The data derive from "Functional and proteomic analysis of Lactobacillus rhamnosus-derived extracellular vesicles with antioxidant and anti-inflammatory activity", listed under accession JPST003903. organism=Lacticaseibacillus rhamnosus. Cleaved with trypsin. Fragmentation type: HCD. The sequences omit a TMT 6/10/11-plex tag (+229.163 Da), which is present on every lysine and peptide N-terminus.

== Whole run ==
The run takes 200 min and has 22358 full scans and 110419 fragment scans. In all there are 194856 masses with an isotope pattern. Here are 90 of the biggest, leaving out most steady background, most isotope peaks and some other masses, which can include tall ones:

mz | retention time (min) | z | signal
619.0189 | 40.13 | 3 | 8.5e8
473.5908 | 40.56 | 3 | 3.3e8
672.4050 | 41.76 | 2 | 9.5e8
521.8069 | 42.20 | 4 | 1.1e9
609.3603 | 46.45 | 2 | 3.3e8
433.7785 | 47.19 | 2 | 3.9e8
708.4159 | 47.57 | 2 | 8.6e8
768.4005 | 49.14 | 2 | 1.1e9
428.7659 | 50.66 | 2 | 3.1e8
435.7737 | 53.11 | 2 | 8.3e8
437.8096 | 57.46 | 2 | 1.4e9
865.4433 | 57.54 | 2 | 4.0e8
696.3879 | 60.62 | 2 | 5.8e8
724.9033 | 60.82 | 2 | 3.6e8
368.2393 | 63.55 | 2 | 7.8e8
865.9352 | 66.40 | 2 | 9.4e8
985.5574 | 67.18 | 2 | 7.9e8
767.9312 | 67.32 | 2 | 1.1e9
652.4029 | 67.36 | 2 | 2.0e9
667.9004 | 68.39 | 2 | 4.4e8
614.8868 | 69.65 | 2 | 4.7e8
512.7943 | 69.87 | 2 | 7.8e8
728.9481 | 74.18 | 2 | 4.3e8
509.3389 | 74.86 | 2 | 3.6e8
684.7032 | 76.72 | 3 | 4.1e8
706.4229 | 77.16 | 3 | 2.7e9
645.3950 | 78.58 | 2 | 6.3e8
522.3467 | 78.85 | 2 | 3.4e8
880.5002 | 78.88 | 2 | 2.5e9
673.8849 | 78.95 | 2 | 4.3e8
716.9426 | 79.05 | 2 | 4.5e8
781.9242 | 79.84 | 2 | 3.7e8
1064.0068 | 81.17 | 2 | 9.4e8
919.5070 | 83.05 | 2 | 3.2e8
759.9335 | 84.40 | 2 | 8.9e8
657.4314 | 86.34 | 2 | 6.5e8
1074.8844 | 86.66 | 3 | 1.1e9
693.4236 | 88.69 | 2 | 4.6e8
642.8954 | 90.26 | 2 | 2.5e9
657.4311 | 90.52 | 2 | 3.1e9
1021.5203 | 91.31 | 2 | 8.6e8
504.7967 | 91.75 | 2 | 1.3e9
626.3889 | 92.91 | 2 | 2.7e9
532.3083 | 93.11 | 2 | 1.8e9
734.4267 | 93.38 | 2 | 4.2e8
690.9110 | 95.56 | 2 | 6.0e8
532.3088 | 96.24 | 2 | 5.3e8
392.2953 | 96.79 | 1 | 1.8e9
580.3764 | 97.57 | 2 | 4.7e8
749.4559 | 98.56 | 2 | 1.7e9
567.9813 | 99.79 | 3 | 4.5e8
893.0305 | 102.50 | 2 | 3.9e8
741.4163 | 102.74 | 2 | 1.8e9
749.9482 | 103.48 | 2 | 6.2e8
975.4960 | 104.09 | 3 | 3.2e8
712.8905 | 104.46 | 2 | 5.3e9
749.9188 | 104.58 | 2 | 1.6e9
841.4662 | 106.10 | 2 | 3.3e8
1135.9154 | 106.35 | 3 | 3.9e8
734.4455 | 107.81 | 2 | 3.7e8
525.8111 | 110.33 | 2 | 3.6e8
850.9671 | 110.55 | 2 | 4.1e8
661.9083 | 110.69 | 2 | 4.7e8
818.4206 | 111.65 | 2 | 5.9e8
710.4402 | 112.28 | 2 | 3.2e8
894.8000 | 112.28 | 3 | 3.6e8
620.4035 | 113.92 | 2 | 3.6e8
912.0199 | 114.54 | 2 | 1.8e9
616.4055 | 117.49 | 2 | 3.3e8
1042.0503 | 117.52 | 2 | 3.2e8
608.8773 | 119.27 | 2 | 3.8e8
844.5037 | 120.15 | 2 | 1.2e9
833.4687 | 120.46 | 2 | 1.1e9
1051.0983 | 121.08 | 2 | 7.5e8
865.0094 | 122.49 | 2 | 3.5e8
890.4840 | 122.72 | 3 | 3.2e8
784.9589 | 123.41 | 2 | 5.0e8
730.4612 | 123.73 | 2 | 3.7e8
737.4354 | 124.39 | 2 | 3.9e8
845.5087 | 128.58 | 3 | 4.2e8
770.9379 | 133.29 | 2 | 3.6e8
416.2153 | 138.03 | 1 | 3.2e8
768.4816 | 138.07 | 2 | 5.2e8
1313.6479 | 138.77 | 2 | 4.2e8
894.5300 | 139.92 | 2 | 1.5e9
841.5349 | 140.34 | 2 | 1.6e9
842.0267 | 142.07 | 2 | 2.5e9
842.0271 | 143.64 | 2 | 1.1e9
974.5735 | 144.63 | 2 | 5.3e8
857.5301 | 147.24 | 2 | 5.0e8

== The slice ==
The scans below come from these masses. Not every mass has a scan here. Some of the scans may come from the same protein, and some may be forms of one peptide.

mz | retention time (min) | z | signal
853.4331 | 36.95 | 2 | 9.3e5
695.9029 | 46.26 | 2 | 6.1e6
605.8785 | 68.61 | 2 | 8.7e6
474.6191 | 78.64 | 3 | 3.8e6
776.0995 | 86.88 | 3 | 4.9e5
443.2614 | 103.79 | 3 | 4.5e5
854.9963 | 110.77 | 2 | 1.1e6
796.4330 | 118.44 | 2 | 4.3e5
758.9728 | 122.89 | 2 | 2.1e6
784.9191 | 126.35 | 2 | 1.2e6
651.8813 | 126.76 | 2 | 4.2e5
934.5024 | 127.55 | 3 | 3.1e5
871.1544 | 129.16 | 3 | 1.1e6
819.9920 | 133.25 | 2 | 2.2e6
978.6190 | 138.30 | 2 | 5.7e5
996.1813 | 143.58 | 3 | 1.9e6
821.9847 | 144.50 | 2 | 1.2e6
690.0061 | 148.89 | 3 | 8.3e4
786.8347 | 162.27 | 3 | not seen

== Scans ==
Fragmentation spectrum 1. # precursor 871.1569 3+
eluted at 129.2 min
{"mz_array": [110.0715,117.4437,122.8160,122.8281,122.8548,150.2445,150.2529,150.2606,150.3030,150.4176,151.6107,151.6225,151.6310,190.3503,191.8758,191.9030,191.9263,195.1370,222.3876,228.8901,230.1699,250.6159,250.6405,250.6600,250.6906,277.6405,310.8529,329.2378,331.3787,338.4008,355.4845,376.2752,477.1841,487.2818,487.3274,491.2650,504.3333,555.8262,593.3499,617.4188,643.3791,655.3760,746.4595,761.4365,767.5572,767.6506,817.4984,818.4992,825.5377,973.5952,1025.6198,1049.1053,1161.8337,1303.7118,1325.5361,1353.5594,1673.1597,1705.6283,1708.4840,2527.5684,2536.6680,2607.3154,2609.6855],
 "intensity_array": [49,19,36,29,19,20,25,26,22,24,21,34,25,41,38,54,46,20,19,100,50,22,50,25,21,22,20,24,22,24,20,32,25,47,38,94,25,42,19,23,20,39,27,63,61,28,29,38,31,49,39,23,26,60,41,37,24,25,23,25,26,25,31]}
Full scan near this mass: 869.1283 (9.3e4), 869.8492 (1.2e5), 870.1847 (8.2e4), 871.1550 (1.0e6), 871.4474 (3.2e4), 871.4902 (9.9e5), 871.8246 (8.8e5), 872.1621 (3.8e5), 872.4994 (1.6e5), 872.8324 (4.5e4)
Assigned peaks: 110.0715 -> H immonium; 230.1699 -> intact tag; 329.2378 -> b(1); 376.2752 -> y(1); 504.3333 -> y(2); 555.8262 -> y(8)++; 617.4188 -> y(3); 746.4595 -> y(4); 817.4984 -> y(5); 825.5377 -> b(7); 973.5952 -> y(7); 1025.6198 -> b(9); 1303.7118 -> b(11)
Sequence: VLGGVGIAEYDPTHGVAELQK
Certainty: secure, 99%
Protein: N-acetyltransferase (CYJ91_07245, A0AAP8J291)

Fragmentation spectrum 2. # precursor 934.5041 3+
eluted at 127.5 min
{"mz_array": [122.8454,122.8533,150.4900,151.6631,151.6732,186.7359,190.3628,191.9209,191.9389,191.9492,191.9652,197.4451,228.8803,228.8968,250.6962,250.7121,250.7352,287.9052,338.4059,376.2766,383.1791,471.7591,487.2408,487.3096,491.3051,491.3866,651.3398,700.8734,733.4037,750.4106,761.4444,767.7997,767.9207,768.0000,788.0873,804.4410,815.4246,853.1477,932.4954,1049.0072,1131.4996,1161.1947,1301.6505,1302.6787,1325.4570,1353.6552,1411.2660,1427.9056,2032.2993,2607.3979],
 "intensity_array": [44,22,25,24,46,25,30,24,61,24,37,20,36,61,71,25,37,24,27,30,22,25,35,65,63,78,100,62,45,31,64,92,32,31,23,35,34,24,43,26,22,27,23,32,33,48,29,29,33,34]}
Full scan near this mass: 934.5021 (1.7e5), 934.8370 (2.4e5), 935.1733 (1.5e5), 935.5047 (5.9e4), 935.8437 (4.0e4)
Assigned peaks: 376.2766 -> y(1); 491.3051 -> y(2); 651.3398 -> b(10)++; 700.8734 -> b(11)++; 733.4037 -> y(4); 750.4106 -> b(12)++; 804.4410 -> y(5); 932.4954 -> y(6); 1301.6505 -> b(10); 1302.6787 -> y(9)
Sequence: LAHYGSTINDVVEQIQANQDK
Certainty: probable, 90%
Protein: Uncharacterized protein (BWR10_08815, A0AAX0K0W2)

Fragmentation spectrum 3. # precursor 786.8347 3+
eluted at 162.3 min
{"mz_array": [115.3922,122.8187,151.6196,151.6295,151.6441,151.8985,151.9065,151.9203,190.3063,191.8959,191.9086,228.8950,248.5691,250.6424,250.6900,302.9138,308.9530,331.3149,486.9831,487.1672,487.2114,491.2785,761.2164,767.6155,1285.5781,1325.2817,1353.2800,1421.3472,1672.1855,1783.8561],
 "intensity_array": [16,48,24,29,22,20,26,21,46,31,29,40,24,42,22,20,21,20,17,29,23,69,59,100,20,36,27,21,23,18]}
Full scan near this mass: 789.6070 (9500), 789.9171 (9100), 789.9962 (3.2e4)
Assigned peaks: none
Sequence: no peptide assigned

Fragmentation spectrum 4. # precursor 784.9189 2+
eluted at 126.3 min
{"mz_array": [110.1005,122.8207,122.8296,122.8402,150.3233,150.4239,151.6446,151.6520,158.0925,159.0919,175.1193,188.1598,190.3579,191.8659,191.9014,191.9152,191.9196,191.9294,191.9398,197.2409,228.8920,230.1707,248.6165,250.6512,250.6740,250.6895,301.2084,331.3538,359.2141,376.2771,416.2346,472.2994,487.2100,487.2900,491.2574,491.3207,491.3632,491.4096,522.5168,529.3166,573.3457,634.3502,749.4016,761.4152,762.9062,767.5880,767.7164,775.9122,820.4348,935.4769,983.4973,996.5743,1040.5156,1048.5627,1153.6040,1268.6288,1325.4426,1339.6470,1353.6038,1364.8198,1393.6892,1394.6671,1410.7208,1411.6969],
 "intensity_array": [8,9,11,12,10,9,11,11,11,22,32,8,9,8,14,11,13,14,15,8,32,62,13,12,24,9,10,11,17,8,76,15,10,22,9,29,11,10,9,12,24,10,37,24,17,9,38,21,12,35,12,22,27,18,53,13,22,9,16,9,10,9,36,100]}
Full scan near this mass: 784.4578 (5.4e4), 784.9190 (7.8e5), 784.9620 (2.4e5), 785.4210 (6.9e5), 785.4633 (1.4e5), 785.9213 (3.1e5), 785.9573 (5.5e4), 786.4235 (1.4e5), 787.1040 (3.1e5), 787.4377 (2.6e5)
Assigned peaks: 158.0925 -> y(1)-NH3; 159.0919 -> W immonium; 175.1193 -> y(1); 230.1707 -> intact tag; 301.2084 -> b(1); 416.2346 -> b(2); 529.3166 -> b(3); 634.3502 -> y(6); 749.4016 -> b(5); 775.9122 -> precursor-H2O++; 820.4348 -> y(7); 935.4769 -> b(6); 983.4973 -> y(8); 1040.5156 -> y(9); 1048.5627 -> b(7); 1153.6040 -> y(10); 1268.6288 -> y(11)
Sequence: ADIGYWLTSSAR
Certainty: secure, 99%
Protein: N-acetyltransferase (CYJ91_06715, A0AAP8J1S7)

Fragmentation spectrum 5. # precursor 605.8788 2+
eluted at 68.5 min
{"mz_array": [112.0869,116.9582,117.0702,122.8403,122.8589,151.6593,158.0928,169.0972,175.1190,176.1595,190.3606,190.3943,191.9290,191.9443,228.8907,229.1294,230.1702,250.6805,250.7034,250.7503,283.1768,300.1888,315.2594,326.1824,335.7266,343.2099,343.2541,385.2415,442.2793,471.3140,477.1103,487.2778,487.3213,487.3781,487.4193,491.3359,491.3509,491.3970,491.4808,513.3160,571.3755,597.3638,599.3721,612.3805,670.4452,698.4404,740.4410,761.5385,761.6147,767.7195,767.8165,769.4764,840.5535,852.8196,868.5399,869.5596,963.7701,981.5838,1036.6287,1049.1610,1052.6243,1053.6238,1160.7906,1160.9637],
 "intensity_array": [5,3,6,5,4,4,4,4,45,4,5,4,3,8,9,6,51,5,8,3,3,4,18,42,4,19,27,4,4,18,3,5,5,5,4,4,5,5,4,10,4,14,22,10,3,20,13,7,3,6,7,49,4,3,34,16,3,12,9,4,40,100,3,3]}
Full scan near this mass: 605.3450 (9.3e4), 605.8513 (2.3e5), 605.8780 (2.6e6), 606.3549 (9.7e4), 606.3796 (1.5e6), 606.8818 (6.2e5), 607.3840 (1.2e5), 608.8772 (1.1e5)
Assigned peaks: 112.0869 -> R-NH3 immonium; 158.0928 -> y(1)-NH3; 169.0972 -> int(PA); 175.1190 -> y(1); 229.1294 -> y(2)-NH3; 230.1702 -> intact tag; 315.2594 -> a(1); 326.1824 -> y(3)-NH3; 343.2099 -> y(3); 343.2541 -> b(1); 442.2793 -> y(4); 471.3140 -> b(2); 513.3160 -> y(5); 571.3755 -> a(3); 597.3638 -> precursor-NH3++; 599.3721 -> b(3); 612.3805 -> y(6); 670.4452 -> a(4); 698.4404 -> b(4); 740.4410 -> y(7); 769.4764 -> b(5); 840.5535 -> a(6); 868.5399 -> b(6); 1036.6287 -> b(8)
Sequence: LQQVAVPAR
Certainty: secure, 99%
Protein: Uncharacterized protein (BWR10_08815, A0AAX0K0W2)

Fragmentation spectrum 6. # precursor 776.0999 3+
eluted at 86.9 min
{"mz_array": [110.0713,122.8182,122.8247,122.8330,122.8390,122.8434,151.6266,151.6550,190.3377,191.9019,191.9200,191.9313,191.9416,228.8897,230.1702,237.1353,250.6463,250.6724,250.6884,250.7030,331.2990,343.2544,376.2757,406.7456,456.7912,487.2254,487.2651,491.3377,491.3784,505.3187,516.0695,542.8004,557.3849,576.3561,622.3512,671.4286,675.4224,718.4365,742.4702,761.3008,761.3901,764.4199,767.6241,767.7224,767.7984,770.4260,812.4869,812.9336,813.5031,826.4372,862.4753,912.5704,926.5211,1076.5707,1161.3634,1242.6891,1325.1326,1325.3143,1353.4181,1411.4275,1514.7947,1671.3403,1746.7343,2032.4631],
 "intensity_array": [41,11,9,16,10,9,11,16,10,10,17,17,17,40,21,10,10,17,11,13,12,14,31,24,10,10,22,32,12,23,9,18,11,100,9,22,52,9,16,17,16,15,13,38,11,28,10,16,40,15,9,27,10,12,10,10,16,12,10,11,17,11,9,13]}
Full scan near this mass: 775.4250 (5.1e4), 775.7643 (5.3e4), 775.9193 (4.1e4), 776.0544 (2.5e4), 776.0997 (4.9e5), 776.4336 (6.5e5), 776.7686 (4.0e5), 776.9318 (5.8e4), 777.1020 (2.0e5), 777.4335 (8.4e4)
Assigned peaks: 110.0713 -> H immonium; 230.1702 -> intact tag; 237.1353 -> int(HV); 343.2544 -> b(1); 376.2757 -> y(1); 406.7456 -> y(5)++; 505.3187 -> y(2); 542.8004 -> y(8)++; 557.3849 -> b(3); 576.3561 -> y(3); 671.4286 -> b(4); 675.4224 -> y(4); 742.4702 -> b(5); 770.4260 -> precursor-NH3+++; 812.4869 -> y(5); 813.5031 -> b(6); 826.4372 -> b(14)++; 912.5704 -> b(7); 926.5211 -> y(6); 1242.6891 -> b(10); 1514.7947 -> b(13)
Sequence: LTLNAAVTNDASNHVAEK
Certainty: secure, 99%
Protein: N-acetyltransferase (CYJ91_06715, A0AAP8J1S7)

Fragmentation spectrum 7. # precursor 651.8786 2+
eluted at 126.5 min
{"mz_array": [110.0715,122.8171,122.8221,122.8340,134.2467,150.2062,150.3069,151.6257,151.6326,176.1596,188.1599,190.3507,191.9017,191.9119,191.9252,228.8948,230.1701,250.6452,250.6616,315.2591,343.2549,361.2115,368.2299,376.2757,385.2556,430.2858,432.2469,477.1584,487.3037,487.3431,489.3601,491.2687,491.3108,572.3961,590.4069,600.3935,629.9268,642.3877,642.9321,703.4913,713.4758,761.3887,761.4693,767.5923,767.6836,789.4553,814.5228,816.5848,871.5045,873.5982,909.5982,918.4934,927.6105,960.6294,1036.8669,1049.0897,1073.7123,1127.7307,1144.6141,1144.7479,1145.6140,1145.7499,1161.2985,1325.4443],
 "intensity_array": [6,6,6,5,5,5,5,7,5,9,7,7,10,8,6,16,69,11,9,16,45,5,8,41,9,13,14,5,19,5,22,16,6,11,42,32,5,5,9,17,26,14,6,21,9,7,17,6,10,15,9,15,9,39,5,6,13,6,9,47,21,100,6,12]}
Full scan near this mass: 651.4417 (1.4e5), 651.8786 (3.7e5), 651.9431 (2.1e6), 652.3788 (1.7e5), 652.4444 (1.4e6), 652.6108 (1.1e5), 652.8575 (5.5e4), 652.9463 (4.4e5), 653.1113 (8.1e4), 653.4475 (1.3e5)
Assigned peaks: 230.1701 -> intact tag; 361.2115 -> b(1); 368.2299 -> y(3)-NH3; 385.2556 -> y(3); 432.2469 -> b(2); 642.3877 -> b(4); 789.4553 -> b(5); 871.5045 -> y(7); 918.4934 -> b(6)
Sequence: MAPLFEPLR
Certainty: probable, 90%
Protein: Uncharacterized protein (BWR10_08815, A0AAX0K0W2)
Likely co-fragmented peptide: LSGLITIK, charge 2, m/z 651.94; its peaks: 376.2757 -> y(1); 430.2858 -> b(2); 489.3601 -> y(2); 590.4069 -> y(3); 600.3935 -> b(4); 703.4913 -> y(4); 713.4758 -> b(5); 814.5228 -> b(6); 873.5982 -> y(6); 927.6105 -> b(7); 960.6294 -> y(7)

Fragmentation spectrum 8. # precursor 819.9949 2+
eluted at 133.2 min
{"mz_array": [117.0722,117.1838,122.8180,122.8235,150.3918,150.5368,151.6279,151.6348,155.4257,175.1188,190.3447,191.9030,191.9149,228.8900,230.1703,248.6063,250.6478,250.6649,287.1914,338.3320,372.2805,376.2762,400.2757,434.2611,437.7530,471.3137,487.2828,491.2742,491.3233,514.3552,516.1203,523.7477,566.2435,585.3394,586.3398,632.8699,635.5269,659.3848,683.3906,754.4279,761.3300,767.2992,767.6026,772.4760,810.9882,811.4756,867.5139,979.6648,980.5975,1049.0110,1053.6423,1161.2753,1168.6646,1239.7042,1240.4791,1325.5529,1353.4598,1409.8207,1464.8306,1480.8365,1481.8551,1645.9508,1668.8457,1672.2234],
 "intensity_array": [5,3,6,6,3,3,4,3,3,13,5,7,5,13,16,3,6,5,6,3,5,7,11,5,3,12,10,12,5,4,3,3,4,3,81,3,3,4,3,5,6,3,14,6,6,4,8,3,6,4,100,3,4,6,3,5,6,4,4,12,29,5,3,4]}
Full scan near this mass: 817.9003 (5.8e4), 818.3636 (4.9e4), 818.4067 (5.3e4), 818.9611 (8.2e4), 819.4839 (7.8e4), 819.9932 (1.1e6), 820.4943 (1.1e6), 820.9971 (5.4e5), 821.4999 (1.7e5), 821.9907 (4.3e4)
Assigned peaks: 175.1188 -> y(1); 230.1703 -> intact tag; 287.1914 -> b(1); 372.2805 -> a(2); 400.2757 -> b(2); 471.3137 -> b(3); 585.3394 -> y(6)-NH3; 586.3398 -> b(4); 659.3848 -> y(7); 683.3906 -> b(5); 754.4279 -> b(6); 810.9882 -> precursor-H2O++; 811.4756 -> precursor-NH3++; 867.5139 -> b(7); 980.5975 -> b(8); 1053.6423 -> y(11); 1168.6646 -> y(12); 1239.7042 -> y(13)
Sequence: GLADPAIIGGLGSIR
Certainty: secure, 99%
Protein: LaaL (CYJ91_04230, A0AAP8J2J4)

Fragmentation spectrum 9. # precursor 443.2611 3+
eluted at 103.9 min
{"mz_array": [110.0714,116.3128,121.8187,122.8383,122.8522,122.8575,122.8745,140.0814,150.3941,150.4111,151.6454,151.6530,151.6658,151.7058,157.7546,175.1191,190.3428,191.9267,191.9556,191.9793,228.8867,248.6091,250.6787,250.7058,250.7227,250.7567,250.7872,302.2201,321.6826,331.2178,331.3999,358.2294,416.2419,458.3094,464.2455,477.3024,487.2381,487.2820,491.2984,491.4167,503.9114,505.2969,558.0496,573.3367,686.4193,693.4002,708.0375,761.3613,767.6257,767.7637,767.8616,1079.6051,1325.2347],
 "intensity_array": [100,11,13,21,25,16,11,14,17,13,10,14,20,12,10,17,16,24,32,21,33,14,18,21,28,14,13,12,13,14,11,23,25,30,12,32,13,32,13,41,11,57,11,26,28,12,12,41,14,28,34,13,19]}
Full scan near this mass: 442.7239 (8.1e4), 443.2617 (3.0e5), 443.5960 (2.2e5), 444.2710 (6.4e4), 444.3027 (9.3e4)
Assigned peaks: 110.0714 -> H immonium; 175.1191 -> y(1); 321.6826 -> b(4)++; 358.2294 -> b(2); 458.3094 -> y(4); 464.2455 -> b(7)++; 477.3024 -> a(3); 487.2820 -> b(3)-H2O; 505.2969 -> b(3); 573.3367 -> y(5); 686.4193 -> y(6)
Sequence: AGFHLDGILR
Certainty: secure, 99%
Protein: N-acetyltransferase (CYJ91_06715, A0AAP8J1S7)

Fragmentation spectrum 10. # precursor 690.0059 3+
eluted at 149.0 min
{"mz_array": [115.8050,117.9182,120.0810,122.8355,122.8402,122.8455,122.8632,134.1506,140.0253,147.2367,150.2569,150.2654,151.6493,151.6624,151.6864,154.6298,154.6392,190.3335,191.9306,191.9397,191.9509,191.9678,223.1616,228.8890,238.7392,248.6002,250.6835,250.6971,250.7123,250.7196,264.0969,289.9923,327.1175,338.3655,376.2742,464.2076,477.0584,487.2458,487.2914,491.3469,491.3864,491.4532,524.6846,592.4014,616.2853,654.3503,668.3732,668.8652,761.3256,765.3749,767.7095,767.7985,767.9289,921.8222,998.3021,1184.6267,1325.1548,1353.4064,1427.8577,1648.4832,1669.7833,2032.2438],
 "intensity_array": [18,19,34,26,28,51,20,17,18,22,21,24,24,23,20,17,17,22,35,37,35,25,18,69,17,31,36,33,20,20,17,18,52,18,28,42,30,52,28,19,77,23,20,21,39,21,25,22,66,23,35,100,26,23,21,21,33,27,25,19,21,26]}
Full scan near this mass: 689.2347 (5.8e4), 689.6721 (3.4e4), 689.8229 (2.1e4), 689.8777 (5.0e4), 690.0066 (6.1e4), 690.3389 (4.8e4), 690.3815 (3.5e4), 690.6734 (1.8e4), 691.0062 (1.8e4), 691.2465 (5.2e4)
Assigned peaks: none
Sequence: no reliable match

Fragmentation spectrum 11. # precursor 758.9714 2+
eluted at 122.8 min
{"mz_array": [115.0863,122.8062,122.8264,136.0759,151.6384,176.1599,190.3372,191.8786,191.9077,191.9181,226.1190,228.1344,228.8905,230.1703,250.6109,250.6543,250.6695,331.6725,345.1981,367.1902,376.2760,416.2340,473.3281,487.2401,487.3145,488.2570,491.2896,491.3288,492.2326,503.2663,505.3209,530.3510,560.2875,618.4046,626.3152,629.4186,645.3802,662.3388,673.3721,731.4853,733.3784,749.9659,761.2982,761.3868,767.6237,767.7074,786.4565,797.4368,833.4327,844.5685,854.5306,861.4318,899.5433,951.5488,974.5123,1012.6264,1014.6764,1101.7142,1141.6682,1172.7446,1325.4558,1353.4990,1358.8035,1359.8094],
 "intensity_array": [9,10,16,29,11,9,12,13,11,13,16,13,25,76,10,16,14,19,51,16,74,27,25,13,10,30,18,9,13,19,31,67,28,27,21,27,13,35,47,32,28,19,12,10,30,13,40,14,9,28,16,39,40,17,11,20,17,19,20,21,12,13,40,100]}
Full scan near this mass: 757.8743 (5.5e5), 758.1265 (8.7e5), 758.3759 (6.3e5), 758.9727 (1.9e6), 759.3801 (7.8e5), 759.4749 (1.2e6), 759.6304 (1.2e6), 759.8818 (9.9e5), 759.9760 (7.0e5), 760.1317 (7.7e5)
Assigned peaks: 230.1703 -> intact tag; 345.1981 -> b(1); 376.2760 -> y(1); 416.2340 -> b(2); 503.2663 -> b(3); 505.3209 -> y(2); 560.2875 -> b(4); 618.4046 -> y(3); 645.3802 -> a(5); 673.3721 -> b(5); 731.4853 -> y(4); 749.9659 -> precursor-H2O++; 786.4565 -> b(6); 844.5685 -> y(5); 899.5433 -> b(7); 1012.6264 -> b(8); 1014.6764 -> y(7); 1101.7142 -> y(8); 1141.6682 -> b(9); 1172.7446 -> y(9)
Sequence: DASGIILLEK
Certainty: secure, 99%
Protein: Magnesium-transporting ATPase, P-type 1 (mgtA, A0AAP8IXF1)

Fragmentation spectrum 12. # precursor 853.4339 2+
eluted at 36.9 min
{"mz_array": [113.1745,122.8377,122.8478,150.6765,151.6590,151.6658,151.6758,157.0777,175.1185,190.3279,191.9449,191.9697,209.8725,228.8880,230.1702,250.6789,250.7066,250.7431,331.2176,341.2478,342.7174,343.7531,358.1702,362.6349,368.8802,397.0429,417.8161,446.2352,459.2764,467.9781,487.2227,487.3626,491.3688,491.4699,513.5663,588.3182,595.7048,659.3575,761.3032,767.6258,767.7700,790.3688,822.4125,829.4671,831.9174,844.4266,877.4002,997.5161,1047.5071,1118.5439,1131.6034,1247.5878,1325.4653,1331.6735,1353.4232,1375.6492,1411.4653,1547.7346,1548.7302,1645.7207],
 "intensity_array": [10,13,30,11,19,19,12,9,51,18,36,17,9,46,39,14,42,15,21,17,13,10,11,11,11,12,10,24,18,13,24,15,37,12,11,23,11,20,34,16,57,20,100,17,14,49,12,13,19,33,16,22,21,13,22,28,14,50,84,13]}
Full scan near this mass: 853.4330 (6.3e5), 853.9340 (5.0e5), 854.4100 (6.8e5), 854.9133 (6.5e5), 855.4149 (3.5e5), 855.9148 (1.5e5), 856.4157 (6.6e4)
Assigned peaks: 175.1185 -> y(1); 230.1702 -> intact tag; 331.2176 -> b(1); 358.1702 -> y(3)-NH3; 446.2352 -> y(4); 459.2764 -> b(2); 588.3182 -> b(3); 659.3575 -> b(4); 790.3688 -> y(7); 829.4671 -> b(6); 844.4266 -> precursor-H2O++; 877.4002 -> y(8); 1047.5071 -> y(10); 1118.5439 -> y(11); 1247.5878 -> y(12); 1331.6735 -> b(11); 1375.6492 -> y(13)
Sequence: TQEAGLSSQEAAER
Certainty: secure, 99%
Protein: Magnesium-transporting ATPase, P-type 1 (mgtA, A0AAP8IXF1)

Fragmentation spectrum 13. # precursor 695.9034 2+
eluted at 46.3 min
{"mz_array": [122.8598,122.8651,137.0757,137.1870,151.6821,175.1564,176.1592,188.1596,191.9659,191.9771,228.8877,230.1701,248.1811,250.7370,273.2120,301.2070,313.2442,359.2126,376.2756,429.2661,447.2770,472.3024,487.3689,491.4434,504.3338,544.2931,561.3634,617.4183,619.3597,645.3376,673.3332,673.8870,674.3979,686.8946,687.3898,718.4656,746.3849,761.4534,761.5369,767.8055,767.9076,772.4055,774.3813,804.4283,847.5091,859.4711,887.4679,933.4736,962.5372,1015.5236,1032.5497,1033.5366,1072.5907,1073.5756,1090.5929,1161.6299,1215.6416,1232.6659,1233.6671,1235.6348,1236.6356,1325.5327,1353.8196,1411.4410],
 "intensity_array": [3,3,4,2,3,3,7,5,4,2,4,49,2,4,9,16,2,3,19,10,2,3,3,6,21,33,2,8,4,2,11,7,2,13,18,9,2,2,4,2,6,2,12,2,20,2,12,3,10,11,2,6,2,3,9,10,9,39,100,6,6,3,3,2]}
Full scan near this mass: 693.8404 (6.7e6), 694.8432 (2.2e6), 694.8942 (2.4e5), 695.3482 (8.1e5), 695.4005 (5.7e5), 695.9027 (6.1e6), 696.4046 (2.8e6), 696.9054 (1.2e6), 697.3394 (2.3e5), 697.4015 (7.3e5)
Assigned peaks: 230.1701 -> intact tag; 273.2120 -> a(1); 301.2070 -> b(1); 376.2756 -> y(1); 429.2661 -> b(2); 504.3338 -> y(2); 544.2931 -> b(3); 617.4183 -> y(3); 645.3376 -> a(4); 673.3332 -> b(4); 686.8946 -> precursor-H2O++; 687.3898 -> precursor-NH3++; 718.4656 -> y(4); 746.3849 -> a(5); 774.3813 -> b(5); 847.5091 -> y(5); 859.4711 -> a(6); 887.4679 -> b(6); 962.5372 -> y(6); 1015.5236 -> b(7); 1072.5907 -> y(7)-H2O; 1073.5756 -> y(7)-NH3; 1090.5929 -> y(7)
Sequence: AQDETIQK
Certainty: secure, 99%
Protein: Uncharacterized protein (BWR10_08815, A0AAX0K0W2)

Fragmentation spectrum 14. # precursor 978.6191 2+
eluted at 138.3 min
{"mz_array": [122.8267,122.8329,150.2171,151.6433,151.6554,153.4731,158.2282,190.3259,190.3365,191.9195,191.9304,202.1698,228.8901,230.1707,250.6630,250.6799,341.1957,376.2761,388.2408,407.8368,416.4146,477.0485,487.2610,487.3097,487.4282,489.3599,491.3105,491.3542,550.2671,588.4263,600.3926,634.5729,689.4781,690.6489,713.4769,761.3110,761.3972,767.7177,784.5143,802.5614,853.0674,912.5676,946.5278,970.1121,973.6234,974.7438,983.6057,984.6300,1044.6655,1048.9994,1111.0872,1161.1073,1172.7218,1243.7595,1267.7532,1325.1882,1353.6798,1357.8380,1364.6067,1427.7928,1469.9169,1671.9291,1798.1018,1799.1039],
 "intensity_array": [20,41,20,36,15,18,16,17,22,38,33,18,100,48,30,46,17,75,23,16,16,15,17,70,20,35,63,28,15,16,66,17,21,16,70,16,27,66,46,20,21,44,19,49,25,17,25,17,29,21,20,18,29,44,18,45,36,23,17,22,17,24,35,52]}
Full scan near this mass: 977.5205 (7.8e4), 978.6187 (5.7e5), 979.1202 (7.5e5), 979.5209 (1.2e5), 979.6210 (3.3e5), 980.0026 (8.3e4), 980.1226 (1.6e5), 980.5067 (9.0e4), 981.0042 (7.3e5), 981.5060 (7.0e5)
Assigned peaks: 230.1707 -> intact tag; 376.2761 -> y(1); 388.2408 -> b(2); 487.3097 -> b(3); 489.3599 -> y(2); 588.4263 -> y(3); 600.3926 -> b(4); 689.4781 -> y(4); 713.4769 -> b(5); 784.5143 -> b(6); 802.5614 -> y(5); 912.5676 -> b(7); 970.1121 -> precursor-NH3++; 973.6234 -> y(7); 983.6057 -> b(8); 1044.6655 -> y(8); 1172.7218 -> y(9); 1243.7595 -> y(10); 1267.7532 -> b(11); 1469.9169 -> y(12)
Sequence: GTVLLAQAGNLTVLK
Certainty: secure, 99%
Protein: LaaL (CYJ91_04230, A0AAP8J2J4)

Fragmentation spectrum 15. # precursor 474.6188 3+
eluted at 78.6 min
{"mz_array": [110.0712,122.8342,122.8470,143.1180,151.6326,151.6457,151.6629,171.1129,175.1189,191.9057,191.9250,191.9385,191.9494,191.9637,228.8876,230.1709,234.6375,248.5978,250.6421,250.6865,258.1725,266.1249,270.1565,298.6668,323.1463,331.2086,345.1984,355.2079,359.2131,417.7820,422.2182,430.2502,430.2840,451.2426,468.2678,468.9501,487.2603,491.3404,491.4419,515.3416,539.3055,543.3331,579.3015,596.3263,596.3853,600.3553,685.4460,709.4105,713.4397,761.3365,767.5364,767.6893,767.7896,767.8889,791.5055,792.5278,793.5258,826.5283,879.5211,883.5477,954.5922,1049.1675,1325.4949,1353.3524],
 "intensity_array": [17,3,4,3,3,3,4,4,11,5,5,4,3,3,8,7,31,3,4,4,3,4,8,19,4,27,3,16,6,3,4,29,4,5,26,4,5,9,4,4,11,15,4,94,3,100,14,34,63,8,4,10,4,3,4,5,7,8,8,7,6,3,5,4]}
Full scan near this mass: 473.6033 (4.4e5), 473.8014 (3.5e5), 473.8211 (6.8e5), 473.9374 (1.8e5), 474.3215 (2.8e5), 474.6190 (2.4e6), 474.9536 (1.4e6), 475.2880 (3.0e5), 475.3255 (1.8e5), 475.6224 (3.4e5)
Assigned peaks: 110.0712 -> H immonium; 143.1180 -> int(IG-CO); 171.1129 -> int(IG); 175.1189 -> y(1); 230.1709 -> intact tag; 234.6375 -> y(4)++; 266.1249 -> int(GAH); 270.1565 -> y(5)++; 298.6668 -> y(6)++; 323.1463 -> int(GAHG); 331.2086 -> y(3); 355.2079 -> y(7)++; 359.2131 -> b(1); 430.2502 -> b(2); 451.2426 -> y(4)-NH3; 468.2678 -> y(4); 515.3416 -> a(3); 539.3055 -> y(5); 543.3331 -> b(3); 579.3015 -> y(6)-NH3; 596.3263 -> y(6); 600.3553 -> b(4); 685.4460 -> a(5); 709.4105 -> y(7); 713.4397 -> b(5); 826.5283 -> b(6); 879.5211 -> y(9); 883.5477 -> b(7)
Sequence: EAIGLLGAHGVR
Certainty: secure, 99%
Protein: Magnesium-transporting ATPase, P-type 1 (mgtA, A0AAP8IXF1)

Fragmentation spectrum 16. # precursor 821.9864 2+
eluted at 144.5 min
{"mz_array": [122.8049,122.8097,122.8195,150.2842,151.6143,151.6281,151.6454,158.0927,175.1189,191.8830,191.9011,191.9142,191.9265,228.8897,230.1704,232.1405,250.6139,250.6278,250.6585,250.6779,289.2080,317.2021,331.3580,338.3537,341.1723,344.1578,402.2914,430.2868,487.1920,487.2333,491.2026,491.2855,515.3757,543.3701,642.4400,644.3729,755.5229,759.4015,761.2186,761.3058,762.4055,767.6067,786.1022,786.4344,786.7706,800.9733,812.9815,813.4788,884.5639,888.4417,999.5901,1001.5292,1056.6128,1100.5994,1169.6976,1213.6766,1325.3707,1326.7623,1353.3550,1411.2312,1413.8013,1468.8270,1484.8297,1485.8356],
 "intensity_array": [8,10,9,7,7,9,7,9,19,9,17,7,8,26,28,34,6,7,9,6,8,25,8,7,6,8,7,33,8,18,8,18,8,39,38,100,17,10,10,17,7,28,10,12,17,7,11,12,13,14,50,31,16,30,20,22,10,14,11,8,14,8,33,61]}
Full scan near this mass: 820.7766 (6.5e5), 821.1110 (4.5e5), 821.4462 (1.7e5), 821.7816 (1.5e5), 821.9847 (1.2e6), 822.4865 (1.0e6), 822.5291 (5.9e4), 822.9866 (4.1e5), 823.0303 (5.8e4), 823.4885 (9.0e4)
Assigned peaks: 158.0927 -> y(1)-NH3; 175.1189 -> y(1); 230.1704 -> intact tag; 232.1405 -> y(2); 289.2080 -> a(1); 317.2021 -> b(1); 344.1578 -> y(3)-NH3; 402.2914 -> a(2); 430.2868 -> b(2); 515.3757 -> a(3); 543.3701 -> b(3); 642.4400 -> b(4); 644.3729 -> y(6); 755.5229 -> b(5); 759.4015 -> y(7); 812.9815 -> precursor-H2O++; 813.4788 -> precursor-H2O++ isotope; 884.5639 -> b(6); 888.4417 -> y(8); 999.5901 -> b(7); 1001.5292 -> y(9); 1056.6128 -> b(8); 1100.5994 -> y(10); 1169.6976 -> b(9); 1213.6766 -> y(11); 1326.7623 -> y(12)
Sequence: SLLVLEDGILEGR
Certainty: secure, 99%
Protein: Magnesium-transporting ATPase, P-type 1 (mgtA, A0AAP8IXF1)

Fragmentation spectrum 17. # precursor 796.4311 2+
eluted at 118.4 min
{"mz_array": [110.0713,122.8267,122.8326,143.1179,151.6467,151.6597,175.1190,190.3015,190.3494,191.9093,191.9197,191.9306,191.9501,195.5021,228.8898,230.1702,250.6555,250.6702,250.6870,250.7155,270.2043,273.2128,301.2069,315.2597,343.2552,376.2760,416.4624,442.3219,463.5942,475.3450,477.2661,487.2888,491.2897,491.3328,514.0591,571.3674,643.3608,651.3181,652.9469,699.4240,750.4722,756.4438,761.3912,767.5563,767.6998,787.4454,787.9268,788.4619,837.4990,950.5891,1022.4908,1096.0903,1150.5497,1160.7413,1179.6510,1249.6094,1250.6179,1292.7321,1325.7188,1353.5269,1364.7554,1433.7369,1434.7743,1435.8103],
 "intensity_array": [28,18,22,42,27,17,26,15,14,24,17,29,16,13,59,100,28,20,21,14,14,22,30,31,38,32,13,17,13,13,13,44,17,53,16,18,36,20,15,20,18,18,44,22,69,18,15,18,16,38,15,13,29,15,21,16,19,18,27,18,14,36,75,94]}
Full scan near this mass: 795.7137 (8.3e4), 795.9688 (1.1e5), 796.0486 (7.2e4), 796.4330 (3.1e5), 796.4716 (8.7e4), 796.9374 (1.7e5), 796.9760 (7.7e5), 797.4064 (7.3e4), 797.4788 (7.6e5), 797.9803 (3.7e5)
Assigned peaks: 175.1190 -> y(1); 230.1702 -> intact tag; 315.2597 -> a(1); 343.2552 -> b(1); 442.3219 -> b(2); 571.3674 -> b(3); 651.3181 -> y(5); 699.4240 -> b(4); 787.9268 -> precursor-NH3++; 1150.5497 -> y(9); 1249.6094 -> y(10); 1250.6179 -> y(10) isotope
Sequence: LVEQIEQFSNR
Certainty: favoured, 65%
Protein: Phosphopentomutase (deoB, A0AAP8LV05), if the peptide is right

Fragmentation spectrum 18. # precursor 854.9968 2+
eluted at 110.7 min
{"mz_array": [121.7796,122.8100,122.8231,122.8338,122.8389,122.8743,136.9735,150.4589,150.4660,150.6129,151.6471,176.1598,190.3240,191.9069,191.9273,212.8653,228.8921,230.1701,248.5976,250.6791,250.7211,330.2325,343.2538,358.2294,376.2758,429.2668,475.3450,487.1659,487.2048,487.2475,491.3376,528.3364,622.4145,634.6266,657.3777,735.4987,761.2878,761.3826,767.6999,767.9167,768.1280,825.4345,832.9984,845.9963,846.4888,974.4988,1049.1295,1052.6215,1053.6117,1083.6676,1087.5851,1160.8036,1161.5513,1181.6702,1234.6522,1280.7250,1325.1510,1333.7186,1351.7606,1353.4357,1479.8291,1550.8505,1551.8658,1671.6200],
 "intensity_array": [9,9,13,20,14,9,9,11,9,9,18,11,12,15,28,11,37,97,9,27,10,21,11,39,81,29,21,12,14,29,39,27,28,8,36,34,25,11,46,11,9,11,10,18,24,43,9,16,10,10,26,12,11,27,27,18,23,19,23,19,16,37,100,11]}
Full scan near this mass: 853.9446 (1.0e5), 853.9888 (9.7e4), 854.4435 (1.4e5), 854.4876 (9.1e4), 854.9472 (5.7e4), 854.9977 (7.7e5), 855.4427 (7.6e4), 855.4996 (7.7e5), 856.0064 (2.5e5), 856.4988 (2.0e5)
Assigned peaks: 230.1701 -> intact tag; 330.2325 -> a(1); 358.2294 -> b(1); 376.2758 -> y(1); 429.2668 -> b(2); 475.3450 -> y(2); 528.3364 -> b(3); 622.4145 -> y(3); 657.3777 -> b(4); 735.4987 -> y(4); 845.9963 -> precursor-H2O++; 846.4888 -> precursor-NH3++; 974.4988 -> b(7); 1052.6215 -> y(7); 1087.5851 -> b(8); 1181.6702 -> y(8); 1234.6522 -> b(9); 1280.7250 -> y(9); 1333.7186 -> b(10); 1351.7606 -> y(10)
Sequence: QAVETTDLFVK
Certainty: secure, 99%
Protein: Magnesium-transporting ATPase, P-type 1 (mgtA, A0AAP8IXF1)

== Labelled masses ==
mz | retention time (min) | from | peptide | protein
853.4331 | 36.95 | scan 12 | TQEAGLSSQEAAER | mgtA
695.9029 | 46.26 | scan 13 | AQDETIQK | Uncharacterized protein (A0AAX0K0W2)
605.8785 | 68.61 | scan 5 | LQQVAVPAR | Uncharacterized protein (A0AAX0K0W2)
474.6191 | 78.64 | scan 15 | EAIGLLGAHGVR | mgtA
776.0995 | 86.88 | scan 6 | LTLNAAVTNDASNHVAEK | N-acetyltransferase (A0AAP8J1S7)
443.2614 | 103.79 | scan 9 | AGFHLDGILR | N-acetyltransferase (A0AAP8J1S7)
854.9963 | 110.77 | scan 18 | QAVETTDLFVK | mgtA
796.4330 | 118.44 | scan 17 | LVEQIEQFSNR (uncertain) | deoB, if the peptide is right
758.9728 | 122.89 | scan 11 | DASGIILLEK | mgtA
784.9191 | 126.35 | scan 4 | ADIGYWLTSSAR | N-acetyltransferase (A0AAP8J1S7)
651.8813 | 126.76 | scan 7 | MAPLFEPLR | Uncharacterized protein (A0AAX0K0W2)
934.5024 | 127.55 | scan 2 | LAHYGSTINDVVEQIQANQDK | Uncharacterized protein (A0AAX0K0W2)
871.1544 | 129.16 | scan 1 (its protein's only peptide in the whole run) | VLGGVGIAEYDPTHGVAELQK | N-acetyltransferase (A0AAP8J291) (rests on one peptide)
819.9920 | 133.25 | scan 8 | GLADPAIIGGLGSIR | LaaL (A0AAP8J2J4)
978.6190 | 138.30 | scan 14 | GTVLLAQAGNLTVLK | LaaL (A0AAP8J2J4)
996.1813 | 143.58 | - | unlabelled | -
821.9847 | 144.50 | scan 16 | SLLVLEDGILEGR | mgtA
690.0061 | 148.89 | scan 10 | unlabelled | -
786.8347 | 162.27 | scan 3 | unlabelled | -

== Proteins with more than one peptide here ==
- Scans 2, 5, 7 and 13: 4 peptides of Uncharacterized protein (BWR10_08815, A0AAX0K0W2). These scans cover residues 8-37, 74-82 and 125-132 of its 145 residues.
- Scans 4, 6 and 9: 3 peptides of N-acetyltransferase (CYJ91_06715, A0AAP8J1S7). These scans cover residues 95-106 and 131-158 of its 182 residues.
- Scans 8 and 14: 2 peptides of LaaL (CYJ91_04230, A0AAP8J2J4). These scans cover residues 80-94 and 110-124 of its 153 residues.
- Scans 11, 12, 15, 16 and 18: 5 peptides of Magnesium-transporting ATPase, P-type 1 (mgtA, A0AAP8IXF1). These scans cover residues 37-50, 526-537, 579-589 and 640-662 of its 876 residues.